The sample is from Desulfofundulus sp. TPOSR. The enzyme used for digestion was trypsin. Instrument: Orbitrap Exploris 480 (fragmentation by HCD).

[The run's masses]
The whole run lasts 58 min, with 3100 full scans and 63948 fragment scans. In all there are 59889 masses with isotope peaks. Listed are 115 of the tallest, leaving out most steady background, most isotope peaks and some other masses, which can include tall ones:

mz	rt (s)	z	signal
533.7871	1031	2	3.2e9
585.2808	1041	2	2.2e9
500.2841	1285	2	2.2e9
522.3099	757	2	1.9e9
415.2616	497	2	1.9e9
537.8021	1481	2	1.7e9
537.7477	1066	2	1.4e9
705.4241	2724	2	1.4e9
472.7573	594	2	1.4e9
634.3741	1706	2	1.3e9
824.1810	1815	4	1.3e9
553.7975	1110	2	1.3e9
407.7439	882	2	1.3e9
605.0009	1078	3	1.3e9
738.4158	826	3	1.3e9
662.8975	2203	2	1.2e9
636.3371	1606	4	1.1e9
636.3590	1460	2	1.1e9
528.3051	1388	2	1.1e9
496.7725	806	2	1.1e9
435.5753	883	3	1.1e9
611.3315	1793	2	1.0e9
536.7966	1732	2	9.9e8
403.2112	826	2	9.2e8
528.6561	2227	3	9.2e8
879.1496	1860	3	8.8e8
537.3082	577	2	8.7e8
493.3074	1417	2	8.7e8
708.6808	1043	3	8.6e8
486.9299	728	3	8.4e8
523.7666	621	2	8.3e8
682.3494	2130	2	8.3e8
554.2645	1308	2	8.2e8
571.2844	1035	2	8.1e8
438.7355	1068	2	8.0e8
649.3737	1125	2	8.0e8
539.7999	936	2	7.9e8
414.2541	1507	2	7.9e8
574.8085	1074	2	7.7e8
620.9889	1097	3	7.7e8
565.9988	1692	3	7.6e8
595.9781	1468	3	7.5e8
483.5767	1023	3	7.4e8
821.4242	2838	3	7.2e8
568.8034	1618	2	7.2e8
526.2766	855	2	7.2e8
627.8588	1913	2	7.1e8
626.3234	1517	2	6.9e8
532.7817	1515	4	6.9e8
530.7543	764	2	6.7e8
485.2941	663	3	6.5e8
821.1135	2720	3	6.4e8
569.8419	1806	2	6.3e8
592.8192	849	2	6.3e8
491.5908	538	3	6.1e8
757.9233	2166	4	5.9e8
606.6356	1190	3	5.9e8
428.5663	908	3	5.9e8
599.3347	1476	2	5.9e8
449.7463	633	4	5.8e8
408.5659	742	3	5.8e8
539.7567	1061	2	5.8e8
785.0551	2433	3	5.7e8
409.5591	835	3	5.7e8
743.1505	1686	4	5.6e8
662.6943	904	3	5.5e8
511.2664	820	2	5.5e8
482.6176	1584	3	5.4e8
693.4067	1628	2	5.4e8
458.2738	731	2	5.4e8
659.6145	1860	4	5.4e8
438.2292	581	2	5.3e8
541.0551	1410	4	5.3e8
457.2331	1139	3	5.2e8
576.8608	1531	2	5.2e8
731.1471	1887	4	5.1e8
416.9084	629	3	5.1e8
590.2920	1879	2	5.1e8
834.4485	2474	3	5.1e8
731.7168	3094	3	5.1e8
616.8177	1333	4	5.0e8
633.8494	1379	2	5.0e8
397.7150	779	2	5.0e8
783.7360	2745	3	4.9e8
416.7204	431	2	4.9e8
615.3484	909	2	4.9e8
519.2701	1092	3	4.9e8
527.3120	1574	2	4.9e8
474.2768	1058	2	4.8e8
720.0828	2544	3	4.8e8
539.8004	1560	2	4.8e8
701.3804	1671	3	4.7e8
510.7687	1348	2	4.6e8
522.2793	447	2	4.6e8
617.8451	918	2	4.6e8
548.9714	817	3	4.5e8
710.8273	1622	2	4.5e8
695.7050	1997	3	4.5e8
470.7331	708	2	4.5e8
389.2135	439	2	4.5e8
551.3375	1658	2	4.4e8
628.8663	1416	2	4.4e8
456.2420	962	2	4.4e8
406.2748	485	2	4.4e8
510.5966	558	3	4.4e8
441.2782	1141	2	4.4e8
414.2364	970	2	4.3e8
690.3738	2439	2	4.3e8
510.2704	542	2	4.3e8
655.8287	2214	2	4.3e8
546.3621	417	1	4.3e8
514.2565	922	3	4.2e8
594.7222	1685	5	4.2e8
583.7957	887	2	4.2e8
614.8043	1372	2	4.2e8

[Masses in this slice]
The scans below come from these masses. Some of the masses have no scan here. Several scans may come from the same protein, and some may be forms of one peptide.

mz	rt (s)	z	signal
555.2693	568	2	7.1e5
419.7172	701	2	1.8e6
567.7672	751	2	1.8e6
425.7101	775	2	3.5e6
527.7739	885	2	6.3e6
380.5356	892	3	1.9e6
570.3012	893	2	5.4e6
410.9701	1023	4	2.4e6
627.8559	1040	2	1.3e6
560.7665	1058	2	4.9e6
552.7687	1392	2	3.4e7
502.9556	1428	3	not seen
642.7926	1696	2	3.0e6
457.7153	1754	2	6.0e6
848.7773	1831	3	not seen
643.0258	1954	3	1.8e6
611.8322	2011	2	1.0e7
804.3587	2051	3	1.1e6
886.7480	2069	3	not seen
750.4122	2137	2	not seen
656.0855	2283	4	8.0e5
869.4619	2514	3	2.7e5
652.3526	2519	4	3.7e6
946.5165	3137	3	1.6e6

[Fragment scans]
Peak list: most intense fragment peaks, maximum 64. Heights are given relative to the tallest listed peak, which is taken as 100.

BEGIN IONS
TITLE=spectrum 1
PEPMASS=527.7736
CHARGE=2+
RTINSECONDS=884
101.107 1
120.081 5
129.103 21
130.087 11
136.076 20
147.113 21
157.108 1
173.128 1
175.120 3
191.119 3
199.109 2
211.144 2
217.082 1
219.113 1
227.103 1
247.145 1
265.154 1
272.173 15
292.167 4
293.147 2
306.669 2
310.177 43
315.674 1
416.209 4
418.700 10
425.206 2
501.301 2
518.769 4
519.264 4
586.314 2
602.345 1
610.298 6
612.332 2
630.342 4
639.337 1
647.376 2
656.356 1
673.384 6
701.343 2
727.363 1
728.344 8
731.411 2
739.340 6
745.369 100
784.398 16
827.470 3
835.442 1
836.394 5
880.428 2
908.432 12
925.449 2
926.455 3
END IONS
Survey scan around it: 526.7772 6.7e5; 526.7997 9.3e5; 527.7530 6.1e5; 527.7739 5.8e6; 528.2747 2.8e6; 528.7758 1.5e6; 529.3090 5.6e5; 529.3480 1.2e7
Leading candidate: RMQLTDYK
Estimated confidence: near certain
What each peak is: 101.11 = Imm-K, 129.10 = y1-H2O, 130.09 = y1-NH3, 136.08 = Imm-Y, 147.11 = y1, 217.08 = int. TD, 292.17 = y2-H2O, 293.15 = y2-NH3, 306.67 = b5-H2O 2+, 310.18 = y2, 315.67 = b5 2+, 416.21 = b3, 425.21 = y3, 518.77 = precursor-H2O 2+, 519.26 = precursor-NH3 2+, 602.35 = a5, 612.33 = b5-H2O, 630.34 = b5, 639.34 = y5, 727.36 = b6-H2O, 728.34 = b6-NH3, 745.37 = b6, 880.43 = y7-H2O, 908.43 = b7

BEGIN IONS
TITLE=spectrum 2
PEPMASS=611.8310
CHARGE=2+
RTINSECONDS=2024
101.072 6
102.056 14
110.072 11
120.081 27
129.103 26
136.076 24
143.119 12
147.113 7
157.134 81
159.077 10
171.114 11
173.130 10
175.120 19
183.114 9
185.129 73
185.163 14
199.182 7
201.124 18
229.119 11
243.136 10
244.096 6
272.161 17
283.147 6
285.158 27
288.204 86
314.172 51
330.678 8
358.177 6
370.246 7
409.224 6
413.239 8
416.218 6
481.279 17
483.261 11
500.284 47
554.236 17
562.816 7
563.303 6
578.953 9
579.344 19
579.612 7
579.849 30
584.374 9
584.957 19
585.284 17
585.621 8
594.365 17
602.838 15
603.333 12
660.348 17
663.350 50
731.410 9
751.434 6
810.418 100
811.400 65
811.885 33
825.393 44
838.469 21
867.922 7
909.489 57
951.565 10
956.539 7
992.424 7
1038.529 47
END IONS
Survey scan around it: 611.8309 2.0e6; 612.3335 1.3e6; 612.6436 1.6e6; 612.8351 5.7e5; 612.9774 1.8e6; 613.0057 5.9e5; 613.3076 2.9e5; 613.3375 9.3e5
Leading candidate: ALEVFYPDIR
Estimated confidence: near certain
What each peak is: 102.06 = Imm-E, 120.08 = Imm-F, 136.08 = Imm-Y, 157.13 = a2, 175.12 = y1, 185.13 = b2, 201.12 = int. EV-CO, 229.12 = int. EV, 243.14 = int. LE, 288.20 = y2, 314.17 = b3, 413.24 = b4, 483.26 = y4-NH3, 500.28 = y4, 663.35 = y5, 810.42 = y6, 909.49 = y7, 1038.53 = y8

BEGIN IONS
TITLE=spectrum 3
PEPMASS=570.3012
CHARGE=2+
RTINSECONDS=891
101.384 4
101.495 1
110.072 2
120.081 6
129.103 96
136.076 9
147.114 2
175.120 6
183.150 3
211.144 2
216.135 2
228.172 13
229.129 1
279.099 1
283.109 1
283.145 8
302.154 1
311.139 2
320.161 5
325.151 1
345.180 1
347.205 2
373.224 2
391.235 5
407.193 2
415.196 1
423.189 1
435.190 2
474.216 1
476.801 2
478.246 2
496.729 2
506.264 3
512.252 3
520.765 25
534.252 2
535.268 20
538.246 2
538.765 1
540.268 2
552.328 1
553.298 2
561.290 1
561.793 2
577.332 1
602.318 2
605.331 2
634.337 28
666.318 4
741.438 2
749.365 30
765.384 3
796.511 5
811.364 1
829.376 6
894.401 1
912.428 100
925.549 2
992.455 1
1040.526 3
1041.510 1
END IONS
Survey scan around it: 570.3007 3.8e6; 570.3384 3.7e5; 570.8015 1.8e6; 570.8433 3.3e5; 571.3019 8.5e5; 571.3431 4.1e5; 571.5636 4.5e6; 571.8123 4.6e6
Leading candidate: VKYDVGMATR
Estimated confidence: near certain
What each peak is: 136.08 = Imm-Y, 175.12 = y1, 211.14 = b2-NH3, 228.17 = b2, 279.10 = int. YD, 347.21 = y3, 373.22 = b3-H2O, 391.24 = b3, 407.19 = int. KYD, 435.19 = int. YDVG, 478.25 = y4, 506.26 = b4, 512.25 = y9-NH3 2+, 520.77 = y9 2+, 535.27 = y5, 561.29 = precursor-H2O 2+, 577.33 = a5, 605.33 = b5, 634.34 = y6, 749.37 = y7, 912.43 = y8, 1040.53 = y9

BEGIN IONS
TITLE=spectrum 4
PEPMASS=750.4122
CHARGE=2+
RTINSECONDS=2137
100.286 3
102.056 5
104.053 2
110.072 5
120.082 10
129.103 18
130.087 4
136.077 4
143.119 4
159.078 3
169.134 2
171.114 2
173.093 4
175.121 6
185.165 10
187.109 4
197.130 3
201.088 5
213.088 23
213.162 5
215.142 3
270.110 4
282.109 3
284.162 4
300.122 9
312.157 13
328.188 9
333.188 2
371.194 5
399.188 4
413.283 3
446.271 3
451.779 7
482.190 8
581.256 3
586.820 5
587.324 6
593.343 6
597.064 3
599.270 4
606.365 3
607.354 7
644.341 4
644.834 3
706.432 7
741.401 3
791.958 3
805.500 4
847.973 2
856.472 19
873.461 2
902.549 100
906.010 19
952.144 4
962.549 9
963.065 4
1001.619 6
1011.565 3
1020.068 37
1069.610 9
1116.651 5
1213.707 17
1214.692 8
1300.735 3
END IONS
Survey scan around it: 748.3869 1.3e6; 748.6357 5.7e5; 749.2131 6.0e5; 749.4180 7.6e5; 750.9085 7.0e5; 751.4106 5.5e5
Leading candidate: EASPNVPVIFISAR
Estimated confidence: very likely
What each peak is: 102.06 = a1, 120.08 = Imm-F, 173.09 = a2, 175.12 = y1, 201.09 = b2, 270.11 = b3-H2O, 333.19 = y3, 446.27 = y4, 451.78 = y8 2+, 482.19 = b5-NH3, 581.26 = b6-NH3, 593.34 = y5, 706.43 = y6, 741.40 = precursor-H2O 2+, 805.50 = y7, 902.55 = y8, 1001.62 = y9

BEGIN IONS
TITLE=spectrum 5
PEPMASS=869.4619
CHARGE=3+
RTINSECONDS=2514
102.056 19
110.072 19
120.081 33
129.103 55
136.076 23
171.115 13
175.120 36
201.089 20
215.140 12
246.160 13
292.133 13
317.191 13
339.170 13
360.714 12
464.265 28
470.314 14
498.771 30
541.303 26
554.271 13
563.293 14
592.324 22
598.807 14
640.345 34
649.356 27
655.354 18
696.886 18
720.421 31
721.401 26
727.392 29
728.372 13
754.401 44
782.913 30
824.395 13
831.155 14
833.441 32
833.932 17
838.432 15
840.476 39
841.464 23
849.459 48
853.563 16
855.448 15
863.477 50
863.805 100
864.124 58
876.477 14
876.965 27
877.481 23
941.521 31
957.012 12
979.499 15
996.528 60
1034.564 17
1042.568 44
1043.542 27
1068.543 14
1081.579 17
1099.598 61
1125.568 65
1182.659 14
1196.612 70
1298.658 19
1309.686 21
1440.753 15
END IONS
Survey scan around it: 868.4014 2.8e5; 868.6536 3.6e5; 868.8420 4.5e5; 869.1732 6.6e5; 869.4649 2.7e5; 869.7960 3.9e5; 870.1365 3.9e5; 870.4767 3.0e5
Leading candidate: VLRGDWLTTGPTLAEFEKQFAAR
Estimated confidence: very likely
What each peak is: 102.06 = Imm-E, 120.08 = Imm-F, 175.12 = y1, 201.09 = int. AE, 215.14 = int. LT, 246.16 = y2, 317.19 = y3, 360.71 = y6 2+, 464.27 = y4, 498.77 = y8 2+, 541.30 = b5, 563.29 = y9 2+, 592.32 = y5, 598.81 = y10 2+, 640.35 = b12-H2O 2+, 649.36 = b12 2+, 655.35 = y11 2+, 696.89 = b13-H2O 2+, 720.42 = y6, 727.39 = b6, 754.40 = y13 2+, 782.91 = y14 2+, 833.44 = y15 2+, 840.48 = b7, 849.46 = y7, 863.48 = precursor-H2O 3+, 863.81 = precursor-NH3 3+, 941.52 = b8, 979.50 = y8-NH3, 996.53 = y8, 1042.57 = b9, 1081.58 = b10-H2O, 1099.60 = b10, 1125.57 = y9, 1196.61 = y10, 1309.69 = y11

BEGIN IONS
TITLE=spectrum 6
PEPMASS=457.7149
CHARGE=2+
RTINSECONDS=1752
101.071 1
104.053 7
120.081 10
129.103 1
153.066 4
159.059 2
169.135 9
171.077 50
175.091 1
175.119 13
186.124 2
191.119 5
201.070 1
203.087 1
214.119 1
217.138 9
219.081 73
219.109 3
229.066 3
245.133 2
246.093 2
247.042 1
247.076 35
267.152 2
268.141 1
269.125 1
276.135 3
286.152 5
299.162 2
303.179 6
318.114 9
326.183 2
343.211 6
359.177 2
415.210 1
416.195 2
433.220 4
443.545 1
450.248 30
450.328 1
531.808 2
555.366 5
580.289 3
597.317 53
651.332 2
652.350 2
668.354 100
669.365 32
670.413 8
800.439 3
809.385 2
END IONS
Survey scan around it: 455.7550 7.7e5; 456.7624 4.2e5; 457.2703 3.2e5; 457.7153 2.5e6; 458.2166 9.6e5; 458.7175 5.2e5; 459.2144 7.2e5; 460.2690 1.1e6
Leading candidate: DMAFFQR
Estimated confidence: near certain
What each peak is: 101.07 = Imm-Q, 104.05 = Imm-M, 120.08 = Imm-F, 175.09 = int. MA-CO, 175.12 = y1, 203.09 = int. MA, 219.08 = a2, 229.07 = b2-H2O, 247.08 = b2, 276.14 = int. FQ, 286.15 = y2-NH3, 299.16 = y4 2+, 303.18 = y2, 318.11 = b3, 433.22 = y3-NH3, 450.25 = y3, 580.29 = y4-NH3, 597.32 = y4, 651.33 = y5-NH3, 668.35 = y5

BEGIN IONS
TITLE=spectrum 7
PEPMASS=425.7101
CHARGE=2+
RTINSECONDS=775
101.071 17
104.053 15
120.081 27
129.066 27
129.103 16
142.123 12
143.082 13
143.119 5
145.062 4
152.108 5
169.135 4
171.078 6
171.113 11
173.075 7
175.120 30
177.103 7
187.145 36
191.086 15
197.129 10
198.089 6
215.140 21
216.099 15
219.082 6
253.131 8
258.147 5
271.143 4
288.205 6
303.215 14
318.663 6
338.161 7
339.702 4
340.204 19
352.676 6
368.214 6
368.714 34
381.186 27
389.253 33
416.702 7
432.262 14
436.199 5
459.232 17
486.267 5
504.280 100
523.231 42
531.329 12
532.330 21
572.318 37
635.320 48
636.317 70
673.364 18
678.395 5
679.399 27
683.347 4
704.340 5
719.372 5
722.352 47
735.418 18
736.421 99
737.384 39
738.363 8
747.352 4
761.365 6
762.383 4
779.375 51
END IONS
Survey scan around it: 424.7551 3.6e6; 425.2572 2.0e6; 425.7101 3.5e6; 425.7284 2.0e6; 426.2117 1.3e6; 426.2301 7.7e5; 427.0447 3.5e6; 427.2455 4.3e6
Leading candidate: AGSMDTLR
Estimated confidence: near certain
What each peak is: 101.07 = a2, 104.05 = Imm-M, 129.07 = b2, 175.12 = y1, 198.09 = b3-H2O, 216.10 = b3, 288.21 = y2, 352.68 = y6-H2O 2+, 381.19 = y7-H2O 2+, 389.25 = y3, 416.70 = precursor-H2O 2+, 486.27 = y4-H2O, 504.28 = y4, 635.32 = y5, 704.34 = y6-H2O, 722.35 = y6, 761.37 = y7-H2O, 779.38 = y7
Probably co-isolated: IGFVEKR, 2+, precursor 424.76. Ions: 171.11 = b2, 303.22 = y2, 432.26 = y3, 531.33 = y4, 678.40 = y5, 735.42 = y6

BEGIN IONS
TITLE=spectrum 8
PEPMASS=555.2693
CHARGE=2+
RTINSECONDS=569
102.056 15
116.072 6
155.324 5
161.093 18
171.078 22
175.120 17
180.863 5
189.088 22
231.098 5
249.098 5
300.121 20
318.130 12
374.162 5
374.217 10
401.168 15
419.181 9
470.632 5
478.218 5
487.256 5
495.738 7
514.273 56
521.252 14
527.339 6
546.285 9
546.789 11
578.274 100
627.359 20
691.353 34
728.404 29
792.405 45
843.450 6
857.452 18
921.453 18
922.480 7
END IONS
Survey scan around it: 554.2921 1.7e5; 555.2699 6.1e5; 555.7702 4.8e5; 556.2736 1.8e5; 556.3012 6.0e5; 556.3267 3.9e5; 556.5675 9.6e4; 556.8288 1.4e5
Leading candidate: TSETIGM(+15.99)AQR
Estimated confidence: near certain
What each peak is: 102.06 = Imm-E, 161.09 = a2, 171.08 = b2-H2O, 175.12 = y1, 189.09 = b2, 231.10 = int. ET, 300.12 = b3-H2O, 318.13 = b3, 374.22 = y3, 401.17 = b4-H2O, 419.18 = b4, 495.74 = y9-H2O 2+, 514.27 = y5-CH4SO, 521.25 = y4, 578.27 = y5, 627.36 = y6-CH4SO, 691.35 = y6, 728.40 = y7-CH4SO, 792.41 = y7, 857.45 = y8-CH4SO, 921.45 = y8

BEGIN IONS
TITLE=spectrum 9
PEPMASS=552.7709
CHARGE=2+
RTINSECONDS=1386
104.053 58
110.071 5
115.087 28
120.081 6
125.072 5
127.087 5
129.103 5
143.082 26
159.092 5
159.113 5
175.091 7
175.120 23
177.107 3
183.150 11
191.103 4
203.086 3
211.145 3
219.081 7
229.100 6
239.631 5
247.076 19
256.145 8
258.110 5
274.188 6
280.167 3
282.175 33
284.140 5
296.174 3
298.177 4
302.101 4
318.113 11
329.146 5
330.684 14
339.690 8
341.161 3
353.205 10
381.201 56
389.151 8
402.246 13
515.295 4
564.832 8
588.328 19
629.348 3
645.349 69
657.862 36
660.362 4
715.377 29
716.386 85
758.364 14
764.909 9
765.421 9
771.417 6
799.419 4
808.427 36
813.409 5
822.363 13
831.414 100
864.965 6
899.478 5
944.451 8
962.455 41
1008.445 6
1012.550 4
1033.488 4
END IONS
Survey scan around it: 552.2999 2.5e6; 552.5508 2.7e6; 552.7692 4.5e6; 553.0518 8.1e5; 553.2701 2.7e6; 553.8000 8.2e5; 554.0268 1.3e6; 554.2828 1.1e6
Leading candidate: AAMDAGWQVR
Estimated confidence: near certain
What each peak is: 104.05 = Imm-M, 115.09 = a2, 125.07 = b2-H2O, 143.08 = b2, 159.09 = Imm-W, 175.09 = int. AM-CO, 175.12 = y1, 203.09 = int. AM, 219.08 = int. MD-CO, 247.08 = int. MD, 274.19 = y2, 318.11 = int. AMD, 389.15 = b4, 402.25 = y3, 588.33 = y4, 645.35 = y5, 716.39 = y6, 813.41 = y7-H2O, 831.41 = y7, 944.45 = y8-H2O, 962.46 = y8, 1033.49 = y9

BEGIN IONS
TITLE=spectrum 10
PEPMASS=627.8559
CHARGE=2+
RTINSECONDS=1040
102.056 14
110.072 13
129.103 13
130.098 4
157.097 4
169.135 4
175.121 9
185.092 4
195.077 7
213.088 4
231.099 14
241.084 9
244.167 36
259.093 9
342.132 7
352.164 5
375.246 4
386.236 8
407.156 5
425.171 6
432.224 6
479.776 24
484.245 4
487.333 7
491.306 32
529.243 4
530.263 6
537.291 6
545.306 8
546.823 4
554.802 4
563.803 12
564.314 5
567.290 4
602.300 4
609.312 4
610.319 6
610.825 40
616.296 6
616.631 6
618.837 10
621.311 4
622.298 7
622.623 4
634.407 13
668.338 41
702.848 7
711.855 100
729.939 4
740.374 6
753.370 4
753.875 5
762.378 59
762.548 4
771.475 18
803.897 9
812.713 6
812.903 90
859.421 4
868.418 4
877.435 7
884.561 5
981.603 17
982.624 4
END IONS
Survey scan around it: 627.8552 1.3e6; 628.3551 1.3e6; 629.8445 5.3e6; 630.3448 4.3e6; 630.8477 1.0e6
Leading candidate: GSEPIHFALRK
Estimated confidence: near certain
What each peak is: 102.06 = Imm-E, 110.07 = Imm-H, 129.10 = y1-H2O, 386.24 = y6 2+, 484.25 = b5, 487.33 = y4, 491.31 = y8 2+, 546.82 = y9-H2O 2+, 554.80 = b10 2+, 618.84 = precursor-H2O 2+, 621.31 = b6, 634.41 = y5, 771.48 = y6, 884.56 = y7, 981.60 = y8

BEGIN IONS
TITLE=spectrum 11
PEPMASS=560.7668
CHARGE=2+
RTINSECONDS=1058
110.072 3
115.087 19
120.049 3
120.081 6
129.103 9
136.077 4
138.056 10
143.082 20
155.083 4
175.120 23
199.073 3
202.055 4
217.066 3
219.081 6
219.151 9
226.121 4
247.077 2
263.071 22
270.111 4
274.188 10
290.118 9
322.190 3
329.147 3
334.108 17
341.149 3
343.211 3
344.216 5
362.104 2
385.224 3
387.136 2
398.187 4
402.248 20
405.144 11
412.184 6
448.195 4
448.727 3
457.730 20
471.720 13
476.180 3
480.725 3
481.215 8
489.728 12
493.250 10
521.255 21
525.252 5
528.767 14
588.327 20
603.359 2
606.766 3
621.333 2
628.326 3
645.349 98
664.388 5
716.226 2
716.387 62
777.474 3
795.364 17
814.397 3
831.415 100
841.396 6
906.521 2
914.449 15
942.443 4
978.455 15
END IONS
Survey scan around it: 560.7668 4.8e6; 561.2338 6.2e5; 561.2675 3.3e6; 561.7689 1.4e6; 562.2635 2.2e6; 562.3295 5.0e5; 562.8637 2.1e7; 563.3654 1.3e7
Relative to scan 9, this peptide measures about 15.99 Da heavier. The peaks in common include that scan's b2, y1, y2, y3, y4, y5, y6 and y7. Moved by the same mass: scan 9's b4 to 405.14, y8 to 978.46.
Leading candidate: AAM(+15.99)DAGWQVR
Estimated confidence: near certain
What each peak is: 115.09 = a2, 143.08 = b2, 175.12 = y1, 219.08 = int. AM(+15.99), 226.12 = b3-CH4SO, 263.07 = int. M(+15.99)D, 274.19 = y2, 290.12 = b3, 334.11 = int. AM(+15.99)D, 341.15 = b4-CH4SO, 385.22 = y3-NH3, 387.14 = b4-H2O, 402.25 = y3, 405.14 = b4, 412.18 = b5-CH4SO, 457.73 = y8-CH4SO 2+, 476.18 = b5, 480.73 = y8-H2O 2+, 481.22 = y8-NH3 2+, 489.73 = y8 2+, 493.25 = y9-CH4SO 2+, 525.25 = y9 2+, 528.77 = precursor-CH4SO 2+, 588.33 = y4, 628.33 = y5-NH3, 645.35 = y5, 716.39 = y6, 831.42 = y7, 914.45 = y8-CH4SO, 978.46 = y8

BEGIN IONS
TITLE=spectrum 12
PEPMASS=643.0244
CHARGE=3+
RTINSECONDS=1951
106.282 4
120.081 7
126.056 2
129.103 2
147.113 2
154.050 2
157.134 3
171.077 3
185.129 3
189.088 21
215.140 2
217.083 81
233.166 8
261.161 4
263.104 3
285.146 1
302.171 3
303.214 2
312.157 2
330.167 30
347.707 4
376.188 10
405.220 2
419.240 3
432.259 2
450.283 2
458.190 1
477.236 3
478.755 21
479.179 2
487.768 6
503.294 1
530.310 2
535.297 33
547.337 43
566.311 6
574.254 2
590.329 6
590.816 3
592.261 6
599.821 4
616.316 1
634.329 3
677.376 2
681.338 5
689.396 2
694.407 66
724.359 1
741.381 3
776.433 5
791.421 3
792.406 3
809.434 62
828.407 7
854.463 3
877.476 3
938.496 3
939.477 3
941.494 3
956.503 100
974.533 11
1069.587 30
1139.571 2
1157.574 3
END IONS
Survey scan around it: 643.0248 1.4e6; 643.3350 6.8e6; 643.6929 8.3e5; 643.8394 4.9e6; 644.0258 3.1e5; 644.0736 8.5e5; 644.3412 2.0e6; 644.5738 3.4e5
Leading candidate: AIVNEDVIVPTSVSAGLSR
Estimated confidence: near certain
What each peak is: 157.13 = a2, 185.13 = b2, 432.26 = y4, 458.19 = int. VNED, 487.77 = y10 2+, 503.29 = y5, 590.33 = y6, 689.40 = y7, 724.36 = b7-NH3, 741.38 = b7, 776.43 = y8, 854.46 = b8, 877.48 = y9, 974.53 = y10
Probably co-isolated: SEIFDFPFRK, 2+, precursor 643.34. Ions: 147.11 = y1, 217.08 = b2, 303.21 = y2, 330.17 = b3, 450.28 = y3, 477.24 = b4, 547.34 = y4, 592.26 = b5, 694.41 = y5, 809.43 = y6, 956.50 = y7, 1069.59 = y8

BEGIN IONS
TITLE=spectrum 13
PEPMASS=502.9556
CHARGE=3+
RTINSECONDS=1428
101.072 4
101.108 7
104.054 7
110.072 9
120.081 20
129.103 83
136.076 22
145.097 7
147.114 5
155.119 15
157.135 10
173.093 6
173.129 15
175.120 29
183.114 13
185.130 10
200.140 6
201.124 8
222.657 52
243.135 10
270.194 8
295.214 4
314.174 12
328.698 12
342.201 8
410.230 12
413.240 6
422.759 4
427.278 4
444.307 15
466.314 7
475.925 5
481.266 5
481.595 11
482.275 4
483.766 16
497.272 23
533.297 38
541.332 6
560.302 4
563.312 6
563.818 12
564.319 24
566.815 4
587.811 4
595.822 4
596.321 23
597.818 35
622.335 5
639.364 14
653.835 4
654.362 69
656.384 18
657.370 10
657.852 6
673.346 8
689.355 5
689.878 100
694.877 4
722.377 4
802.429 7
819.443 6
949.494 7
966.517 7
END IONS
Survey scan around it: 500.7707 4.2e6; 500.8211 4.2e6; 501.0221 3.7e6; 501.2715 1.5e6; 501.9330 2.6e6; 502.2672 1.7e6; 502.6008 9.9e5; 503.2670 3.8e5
Leading candidate: KALEVFYPDIRR
Estimated confidence: near certain
What each peak is: 101.11 = a1, 120.08 = Imm-F, 136.08 = Imm-Y, 157.14 = int. AL-CO, 175.12 = y1, 183.11 = b2-NH3, 185.13 = int. AL, 200.14 = b2, 222.66 = y3 2+, 243.14 = int. LE, 270.19 = int. IR, 295.21 = b3-H2O, 314.17 = int. ALE, 328.70 = y5 2+, 342.20 = int. LEV, 410.23 = y6 2+, 413.24 = int. ALEV, 427.28 = y3-NH3, 444.31 = y3, 482.28 = int. PDIR, 483.77 = y7 2+, 497.27 = precursor-NH3 3+, 533.30 = y8 2+, 541.33 = b5, 597.82 = y9 2+, 639.36 = y5-NH3, 654.36 = y10 2+, 656.38 = y5, 689.88 = y11 2+, 802.43 = y6-NH3, 819.44 = y6, 949.49 = y7-NH3, 966.52 = y7

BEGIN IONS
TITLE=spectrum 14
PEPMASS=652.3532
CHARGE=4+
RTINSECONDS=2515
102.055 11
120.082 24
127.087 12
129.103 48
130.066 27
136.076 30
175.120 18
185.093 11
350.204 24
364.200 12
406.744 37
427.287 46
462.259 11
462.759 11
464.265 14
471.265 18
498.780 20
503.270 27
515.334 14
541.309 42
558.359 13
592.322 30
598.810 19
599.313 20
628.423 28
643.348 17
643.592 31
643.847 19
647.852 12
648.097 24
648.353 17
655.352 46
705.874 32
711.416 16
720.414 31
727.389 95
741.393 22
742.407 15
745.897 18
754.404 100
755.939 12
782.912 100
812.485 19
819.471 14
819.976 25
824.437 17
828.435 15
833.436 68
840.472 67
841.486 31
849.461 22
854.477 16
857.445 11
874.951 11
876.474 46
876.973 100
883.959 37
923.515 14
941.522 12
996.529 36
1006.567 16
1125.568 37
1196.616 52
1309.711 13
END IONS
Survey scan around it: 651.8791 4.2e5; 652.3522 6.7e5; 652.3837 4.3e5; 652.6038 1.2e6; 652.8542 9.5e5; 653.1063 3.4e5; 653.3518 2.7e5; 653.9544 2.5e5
The same neutral mass as scan 5, at another charge and at about the same time. Shared peaks include that scan's y8, y9, y10, y10 2+, y11 2+, y13 2+, y14 2+ and y15 2+.
Leading candidate: VLRGDWLTTGPTLAEFEKQFAAR
Estimated confidence: near certain
What each peak is: 102.06 = Imm-E, 120.08 = Imm-F, 175.12 = y1, 364.20 = b6 2+, 462.26 = b8-H2O 2+, 462.76 = b8-H2O 2+ isotope, 464.27 = y4, 471.27 = b8 2+, 503.27 = y13 3+, 541.31 = b5, 592.32 = y5, 598.81 = y10 2+, 599.31 = y21 4+, 647.85 = precursor-H2O 4+, 648.10 = precursor-NH3 4+, 648.35 = precursor-NH3 4+ isotope, 655.35 = y11 2+, 705.87 = y12 2+, 720.41 = y6, 727.39 = b6, 754.40 = y13 2+, 782.91 = y14 2+, 812.49 = a7, 824.44 = y15-H2O 2+, 833.44 = y15 2+, 840.47 = b7, 849.46 = y7, 874.95 = y16-H2O 2+, 883.96 = y16 2+, 923.52 = b8-H2O, 941.52 = b8, 996.53 = y8, 1125.57 = y9, 1196.62 = y10

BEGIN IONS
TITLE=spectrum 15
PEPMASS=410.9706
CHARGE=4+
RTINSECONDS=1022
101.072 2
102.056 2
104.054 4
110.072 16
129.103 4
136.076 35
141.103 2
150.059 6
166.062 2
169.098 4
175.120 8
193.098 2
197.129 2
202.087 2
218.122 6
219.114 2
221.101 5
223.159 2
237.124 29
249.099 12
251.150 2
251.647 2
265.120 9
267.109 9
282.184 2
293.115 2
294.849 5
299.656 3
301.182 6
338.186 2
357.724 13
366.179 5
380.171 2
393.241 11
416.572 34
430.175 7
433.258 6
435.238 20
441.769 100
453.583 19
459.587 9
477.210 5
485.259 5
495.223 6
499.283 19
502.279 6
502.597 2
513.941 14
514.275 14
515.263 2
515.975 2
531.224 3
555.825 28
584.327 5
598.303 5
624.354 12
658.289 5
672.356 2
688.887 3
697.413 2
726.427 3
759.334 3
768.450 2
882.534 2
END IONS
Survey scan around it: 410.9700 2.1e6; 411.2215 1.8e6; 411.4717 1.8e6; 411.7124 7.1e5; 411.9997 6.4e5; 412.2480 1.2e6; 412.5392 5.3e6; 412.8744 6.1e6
Leading candidate: TYEHIDPALVGNRR
Estimated confidence: near certain
What each peak is: 102.06 = Imm-E, 110.07 = Imm-H, 136.08 = Imm-Y, 141.10 = int. PA-CO, 169.10 = int. PA, 175.12 = y1, 223.16 = int. HI-CO, 237.12 = a2, 249.10 = int. EH-H2O, 251.15 = int. HI, 251.65 = y4 2+, 265.12 = b2, 267.11 = int. EH, 282.18 = int. PAL, 293.12 = int. YE, 294.85 = y8 3+, 301.18 = y5 2+, 357.72 = y6 2+, 366.18 = int. HID, 380.17 = b6 2+, 393.24 = y7 2+, 416.57 = y11 3+, 430.18 = int. YEH, 433.26 = y8-NH3 2+, 441.77 = y8 2+, 459.59 = y12 3+, 485.26 = y4-NH3, 495.22 = int. EHID, 499.28 = y9 2+, 513.94 = y13 3+, 514.28 = y13 3+ isotope, 531.22 = b4, 555.83 = y10 2+, 584.33 = y5-NH3, 624.35 = y11 2+, 697.41 = y6-NH3, 759.33 = b6, 768.45 = y7-NH3, 882.53 = y8

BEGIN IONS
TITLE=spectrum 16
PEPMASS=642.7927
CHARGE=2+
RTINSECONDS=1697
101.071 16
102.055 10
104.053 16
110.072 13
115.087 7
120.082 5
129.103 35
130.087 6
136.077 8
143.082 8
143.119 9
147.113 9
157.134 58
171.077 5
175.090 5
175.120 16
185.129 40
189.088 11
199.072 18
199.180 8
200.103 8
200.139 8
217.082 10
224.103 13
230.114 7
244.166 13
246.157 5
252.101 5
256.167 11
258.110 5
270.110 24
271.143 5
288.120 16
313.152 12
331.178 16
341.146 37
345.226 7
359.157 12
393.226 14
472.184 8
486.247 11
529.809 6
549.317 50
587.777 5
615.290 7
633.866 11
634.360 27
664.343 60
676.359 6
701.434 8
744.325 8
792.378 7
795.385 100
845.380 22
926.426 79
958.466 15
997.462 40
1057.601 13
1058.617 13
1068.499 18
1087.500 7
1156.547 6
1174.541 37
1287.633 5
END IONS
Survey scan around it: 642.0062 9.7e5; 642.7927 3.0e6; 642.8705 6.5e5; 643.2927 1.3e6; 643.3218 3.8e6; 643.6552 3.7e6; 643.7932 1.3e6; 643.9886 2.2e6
Leading candidate: ESAAMMDGVFAR
Estimated confidence: near certain
What each peak is: 102.06 = a1, 104.05 = Imm-M, 115.09 = int. AA-CO, 120.08 = Imm-F, 143.08 = int. AA, 175.12 = y1, 189.09 = a2, 199.07 = b2-H2O, 217.08 = b2, 230.11 = int. SAA, 246.16 = y2, 270.11 = b3-H2O, 288.12 = b3, 341.15 = b4-H2O, 359.16 = b4, 393.23 = y3, 472.18 = b5-H2O, 549.32 = y5, 664.34 = y6, 795.39 = y7, 926.43 = y8, 997.46 = y9, 1068.50 = y10

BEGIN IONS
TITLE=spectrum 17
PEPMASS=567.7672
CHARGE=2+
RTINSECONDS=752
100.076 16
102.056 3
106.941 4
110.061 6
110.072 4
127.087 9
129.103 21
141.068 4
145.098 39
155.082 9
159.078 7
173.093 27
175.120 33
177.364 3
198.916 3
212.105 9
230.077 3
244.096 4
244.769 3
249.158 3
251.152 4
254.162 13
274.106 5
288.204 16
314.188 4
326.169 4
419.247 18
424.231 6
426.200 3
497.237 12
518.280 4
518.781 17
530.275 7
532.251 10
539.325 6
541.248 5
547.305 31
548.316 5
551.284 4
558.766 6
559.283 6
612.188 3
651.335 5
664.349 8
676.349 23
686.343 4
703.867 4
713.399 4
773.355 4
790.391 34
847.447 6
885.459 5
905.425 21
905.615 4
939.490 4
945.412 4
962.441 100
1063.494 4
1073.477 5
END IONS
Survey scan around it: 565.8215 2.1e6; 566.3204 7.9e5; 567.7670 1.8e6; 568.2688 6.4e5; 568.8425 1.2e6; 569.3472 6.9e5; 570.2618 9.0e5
Leading candidate: ATGDNEQMIR
Estimated confidence: near certain
What each peak is: 102.06 = Imm-E, 141.07 = int. TG-H2O, 145.10 = a2, 155.08 = b2-H2O, 159.08 = int. TG, 173.09 = b2, 175.12 = y1, 212.11 = b3-H2O, 230.08 = int. DN, 244.10 = int. NE, 274.11 = int. TGD, 288.20 = y2, 419.25 = y3, 530.28 = y4-NH3, 532.25 = y9 2+, 547.31 = y4, 558.77 = precursor-H2O 2+, 676.35 = y5, 790.39 = y6, 905.43 = y7, 945.41 = y8-NH3, 962.44 = y8, 1063.49 = y9

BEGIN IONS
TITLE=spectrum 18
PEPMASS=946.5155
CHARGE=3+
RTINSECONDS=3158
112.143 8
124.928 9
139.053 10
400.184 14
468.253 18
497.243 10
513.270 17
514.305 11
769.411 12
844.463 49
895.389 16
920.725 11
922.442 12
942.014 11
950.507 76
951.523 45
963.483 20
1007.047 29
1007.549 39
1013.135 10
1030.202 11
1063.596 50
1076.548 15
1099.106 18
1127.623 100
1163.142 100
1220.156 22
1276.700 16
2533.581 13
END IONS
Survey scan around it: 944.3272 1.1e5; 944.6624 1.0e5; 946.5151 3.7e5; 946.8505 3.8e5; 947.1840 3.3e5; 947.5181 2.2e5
Leading candidate: VGENLAGALIPDGRADVLLGFELAEAAR
Estimated confidence: very likely
What each peak is: 400.18 = b4, 513.27 = b5, 844.46 = y16 2+, 950.51 = y18 2+, 963.48 = y9, 1007.05 = y19 2+, 1007.55 = y19 2+ isotope, 1063.60 = y20 2+, 1099.11 = y21 2+, 1127.62 = y22 2+, 1163.14 = y23 2+, 1276.70 = y25 2+

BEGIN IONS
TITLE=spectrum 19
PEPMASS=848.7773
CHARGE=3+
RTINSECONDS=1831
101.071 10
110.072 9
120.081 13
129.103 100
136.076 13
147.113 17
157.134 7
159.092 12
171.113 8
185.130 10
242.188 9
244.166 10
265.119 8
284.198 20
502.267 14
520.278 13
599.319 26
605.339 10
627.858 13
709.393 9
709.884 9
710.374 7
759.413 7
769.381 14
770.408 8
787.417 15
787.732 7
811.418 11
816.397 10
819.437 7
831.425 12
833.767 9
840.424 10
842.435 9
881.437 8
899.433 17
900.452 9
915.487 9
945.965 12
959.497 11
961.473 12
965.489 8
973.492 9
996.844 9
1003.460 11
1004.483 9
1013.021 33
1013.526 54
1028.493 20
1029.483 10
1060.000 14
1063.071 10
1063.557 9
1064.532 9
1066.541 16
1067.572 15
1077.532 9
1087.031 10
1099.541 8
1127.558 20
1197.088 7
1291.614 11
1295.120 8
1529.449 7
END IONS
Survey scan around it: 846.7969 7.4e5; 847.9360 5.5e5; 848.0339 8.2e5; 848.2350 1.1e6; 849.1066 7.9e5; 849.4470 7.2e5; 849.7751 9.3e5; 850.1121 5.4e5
Leading candidate: IALKLDKMGFHYVEGGWPGSNPK
Estimated confidence: near certain
What each peak is: 110.07 = Imm-H, 120.08 = Imm-F, 129.10 = y1-H2O, 136.08 = Imm-Y, 147.11 = y1, 157.13 = a2, 159.09 = Imm-W, 185.13 = b2, 242.19 = int. LK, 244.17 = y2, 502.27 = y5, 599.32 = y6, 627.86 = b11 2+, 709.39 = b12 2+, 816.40 = y15 2+, 842.44 = y8, 881.44 = y9-H2O, 899.43 = y9, 945.97 = y17 2+, 973.49 = b17 2+, 1003.46 = y18 2+, 1013.02 = b18-H2O 2+, 1013.53 = b18-NH3 2+, 1028.49 = y10, 1060.00 = y19 2+, 1127.56 = y11

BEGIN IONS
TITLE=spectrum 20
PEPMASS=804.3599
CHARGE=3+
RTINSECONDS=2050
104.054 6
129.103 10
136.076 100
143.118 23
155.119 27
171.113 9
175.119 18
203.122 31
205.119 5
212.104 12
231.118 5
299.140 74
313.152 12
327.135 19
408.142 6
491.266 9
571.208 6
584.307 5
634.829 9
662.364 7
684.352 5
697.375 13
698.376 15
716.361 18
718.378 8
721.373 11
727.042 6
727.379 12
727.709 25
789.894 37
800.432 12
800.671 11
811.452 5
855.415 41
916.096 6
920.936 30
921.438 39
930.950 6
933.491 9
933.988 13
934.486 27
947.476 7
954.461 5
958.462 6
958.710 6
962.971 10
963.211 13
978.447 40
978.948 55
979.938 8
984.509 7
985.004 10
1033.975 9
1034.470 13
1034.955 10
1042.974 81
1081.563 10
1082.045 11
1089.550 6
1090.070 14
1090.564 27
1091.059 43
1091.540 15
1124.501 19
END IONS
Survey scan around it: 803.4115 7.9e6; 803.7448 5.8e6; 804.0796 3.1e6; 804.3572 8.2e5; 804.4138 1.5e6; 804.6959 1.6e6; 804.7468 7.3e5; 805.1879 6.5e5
Leading candidate: YYEDMMFYTGEYRPYQVR
Estimated confidence: near certain
What each peak is: 104.05 = Imm-M, 136.08 = Imm-Y, 175.12 = y1, 299.14 = a2, 327.14 = b2, 408.14 = int. YED, 491.27 = y7 2+, 571.21 = b4, 584.31 = y9 2+, 634.83 = y10 2+, 662.36 = y5, 716.36 = y11 2+, 789.89 = y12 2+, 855.42 = y13 2+, 920.94 = y14 2+, 921.44 = y14 2+ isotope, 978.45 = y15 2+, 978.95 = y15 2+ isotope, 1033.98 = y16-H2O 2+, 1034.47 = y16-NH3 2+, 1042.97 = y16 2+, 1124.50 = y17 2+

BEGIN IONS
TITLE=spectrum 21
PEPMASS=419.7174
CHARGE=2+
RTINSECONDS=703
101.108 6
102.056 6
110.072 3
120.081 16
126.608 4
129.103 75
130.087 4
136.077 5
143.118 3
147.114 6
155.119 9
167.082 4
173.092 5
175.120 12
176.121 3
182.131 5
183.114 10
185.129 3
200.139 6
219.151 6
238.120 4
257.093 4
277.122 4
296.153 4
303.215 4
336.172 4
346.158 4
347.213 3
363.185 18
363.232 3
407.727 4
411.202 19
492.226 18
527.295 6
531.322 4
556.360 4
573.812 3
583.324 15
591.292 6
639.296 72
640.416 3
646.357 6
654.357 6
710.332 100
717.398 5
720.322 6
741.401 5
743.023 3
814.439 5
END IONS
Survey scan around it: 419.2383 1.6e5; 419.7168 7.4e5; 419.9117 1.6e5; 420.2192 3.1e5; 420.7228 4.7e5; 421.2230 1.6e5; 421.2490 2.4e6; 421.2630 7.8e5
Leading candidate: KAFEMGR
Estimated confidence: near certain
What each peak is: 101.11 = a1, 102.06 = Imm-E, 120.08 = Imm-F, 175.12 = y1, 182.13 = b2-H2O, 183.11 = b2-NH3, 200.14 = b2, 277.12 = int. FE, 346.16 = y3-NH3, 347.21 = b3, 363.19 = y3, 411.20 = precursor-NH3 2+, 492.23 = y4, 639.30 = y5, 710.33 = y6

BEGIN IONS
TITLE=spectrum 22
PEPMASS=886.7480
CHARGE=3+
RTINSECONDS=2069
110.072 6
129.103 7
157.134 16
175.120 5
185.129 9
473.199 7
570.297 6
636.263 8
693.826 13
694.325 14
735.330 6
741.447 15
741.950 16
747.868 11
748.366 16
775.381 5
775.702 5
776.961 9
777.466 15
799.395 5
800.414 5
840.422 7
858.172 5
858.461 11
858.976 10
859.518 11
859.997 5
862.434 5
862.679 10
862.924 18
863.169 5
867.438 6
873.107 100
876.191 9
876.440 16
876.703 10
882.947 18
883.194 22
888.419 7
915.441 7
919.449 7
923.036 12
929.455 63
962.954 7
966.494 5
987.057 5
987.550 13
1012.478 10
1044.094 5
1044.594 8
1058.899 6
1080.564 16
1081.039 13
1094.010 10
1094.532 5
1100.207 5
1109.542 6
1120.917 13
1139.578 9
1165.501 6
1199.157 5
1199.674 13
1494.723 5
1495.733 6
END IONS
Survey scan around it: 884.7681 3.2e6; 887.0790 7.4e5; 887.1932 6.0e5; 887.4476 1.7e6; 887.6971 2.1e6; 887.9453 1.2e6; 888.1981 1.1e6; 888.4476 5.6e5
Leading candidate: MGFHYVEGGWPGSNPKDMAFFQR
Estimated confidence: very likely
What each peak is: 110.07 = Imm-H, 175.12 = y1, 473.20 = b4, 570.30 = y9 2+, 636.26 = b5, 735.33 = b6, 747.87 = y13 2+, 748.37 = y13 2+ isotope, 799.40 = y6, 1139.58 = y9, 1494.72 = y13, 1495.73 = y13 isotope

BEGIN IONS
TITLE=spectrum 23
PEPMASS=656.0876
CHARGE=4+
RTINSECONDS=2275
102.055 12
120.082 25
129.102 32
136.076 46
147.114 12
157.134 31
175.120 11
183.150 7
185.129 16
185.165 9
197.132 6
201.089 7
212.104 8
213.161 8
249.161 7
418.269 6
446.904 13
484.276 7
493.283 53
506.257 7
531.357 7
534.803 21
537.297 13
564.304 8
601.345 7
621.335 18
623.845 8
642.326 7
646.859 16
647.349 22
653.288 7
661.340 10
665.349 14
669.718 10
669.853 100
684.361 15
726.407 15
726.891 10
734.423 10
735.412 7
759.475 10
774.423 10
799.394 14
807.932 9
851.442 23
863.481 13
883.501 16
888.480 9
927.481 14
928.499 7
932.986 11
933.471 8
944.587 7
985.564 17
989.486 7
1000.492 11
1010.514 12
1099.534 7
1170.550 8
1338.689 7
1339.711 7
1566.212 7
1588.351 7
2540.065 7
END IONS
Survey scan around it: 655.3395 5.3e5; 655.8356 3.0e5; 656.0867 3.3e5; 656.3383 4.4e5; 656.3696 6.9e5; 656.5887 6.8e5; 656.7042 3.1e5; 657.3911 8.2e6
Leading candidate: LGIGFDGPYSYLPNSLKDFPHQR
Estimated confidence: near certain
What each peak is: 120.08 = Imm-F, 136.08 = Imm-Y, 175.12 = y1, 446.90 = y11 3+, 537.30 = y4, 564.30 = y9 2+, 642.33 = b7-H2O, 661.34 = y11-NH3 2+, 669.85 = y11 2+, 684.36 = y5, 799.39 = y6, 807.93 = y13 2+, 851.44 = y14 2+, 927.48 = y7, 932.99 = y15 2+, 989.49 = b10-H2O, 1170.55 = b11, 1338.69 = y11

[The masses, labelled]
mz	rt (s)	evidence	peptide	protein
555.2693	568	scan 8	TSETIGM(+15.99)AQR	Indolepyruvate ferredoxin oxidoreductase beta subunit (A0A1M6API0)
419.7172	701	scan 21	KAFEMGR	Indolepyruvate ferredoxin oxidoreductase beta subunit (A0A1M6API0)
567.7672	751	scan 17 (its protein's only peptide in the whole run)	ATGDNEQMIR	ABC transporter permease (A0A6N7IV72) (rests on one peptide)
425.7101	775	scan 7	AGSMDTLR	HD domain-containing protein (A0A1M6DXW0)
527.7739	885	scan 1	RMQLTDYK	Citramalate synthase (A0A1M6E4K7)
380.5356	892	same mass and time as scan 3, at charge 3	VKYDVGMATR	Outer membrane efflux protein (A0A1M6HZX0)
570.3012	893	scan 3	VKYDVGMATR	Outer membrane efflux protein (A0A1M6HZX0)
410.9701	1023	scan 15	TYEHIDPALVGNRR	Citramalate synthase (A0A1M6E4K7)
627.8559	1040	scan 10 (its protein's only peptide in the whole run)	GSEPIHFALRK	NADH-quinone oxidoreductase subunit E (A0A1M6KRI9) (rests on one peptide)
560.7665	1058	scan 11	AAM(+15.99)DAGWQVR	Indolepyruvate ferredoxin oxidoreductase beta subunit (A0A1M6API0)
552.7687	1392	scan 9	AAMDAGWQVR	Indolepyruvate ferredoxin oxidoreductase beta subunit (A0A1M6API0)
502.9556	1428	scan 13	KALEVFYPDIRR	Citramalate synthase (A0A1M6E4K7)
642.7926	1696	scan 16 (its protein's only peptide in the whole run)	ESAAMMDGVFAR	Xaa-Pro aminopeptidase (A0A1M6ALP3) (rests on one peptide)
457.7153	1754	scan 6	DMAFFQR	Citramalate synthase (A0A1M6E4K7)
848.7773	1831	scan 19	IALKLDKMGFHYVEGGWPGSNPK	Citramalate synthase (A0A1M6E4K7)
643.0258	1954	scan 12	AIVNEDVIVPTSVSAGLSR	Indolepyruvate ferredoxin oxidoreductase beta subunit (A0A1M6API0)
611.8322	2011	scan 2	ALEVFYPDIR	Citramalate synthase (A0A1M6E4K7)
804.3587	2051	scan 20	YYEDMMFYTGEYRPYQVR	Outer membrane efflux protein (A0A1M6HZX0)
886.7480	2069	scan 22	MGFHYVEGGWPGSNPKDMAFFQR	Citramalate synthase (A0A1M6E4K7)
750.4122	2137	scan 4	EASPNVPVIFISAR	Stage 0 sporulation protein A homolog (A0A1M6C007)
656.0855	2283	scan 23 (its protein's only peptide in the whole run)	LGIGFDGPYSYLPNSLKDFPHQR	menG (rests on one peptide)
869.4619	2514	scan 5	VLRGDWLTTGPTLAEFEKQFAAR	UDP-4-amino-4,6-dideoxy-N-acetyl-beta-L-altrosamine transaminase (A0A1M6FXZ9)
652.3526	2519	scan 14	VLRGDWLTTGPTLAEFEKQFAAR	UDP-4-amino-4,6-dideoxy-N-acetyl-beta-L-altrosamine transaminase (A0A1M6FXZ9)
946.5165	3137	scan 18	VGENLAGALIPDGRADVLLGFELAEAAR	Indolepyruvate ferredoxin oxidoreductase beta subunit (A0A1M6API0)

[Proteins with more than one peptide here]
- Scans 1, 2, 6, 13, 15, 19 and 22: 7 peptides of Citramalate synthase (SAMN02745219_01096, A0A1M6E4K7, Desulfofundulus thermosubterraneus). These scans cover residues 30-59, 312-325 and 446-464 of its 522 residues.
- Scans 3 and 20: 2 peptides of Outer membrane efflux protein (SAMN02745219_02158, A0A1M6HZX0, Desulfofundulus thermosubterraneus). These scans cover residues 239-256 and 311-320 of its 378 residues.
- Scans 8, 9, 11, 12, 18 and 21: 5 peptides of Indolepyruvate ferredoxin oxidoreductase beta subunit (SAMN02745219_00226, A0A1M6API0, Desulfofundulus thermosubterraneus). These scans cover residues 25-44, 54-81, 92-110 and 184-190 of its 196 residues.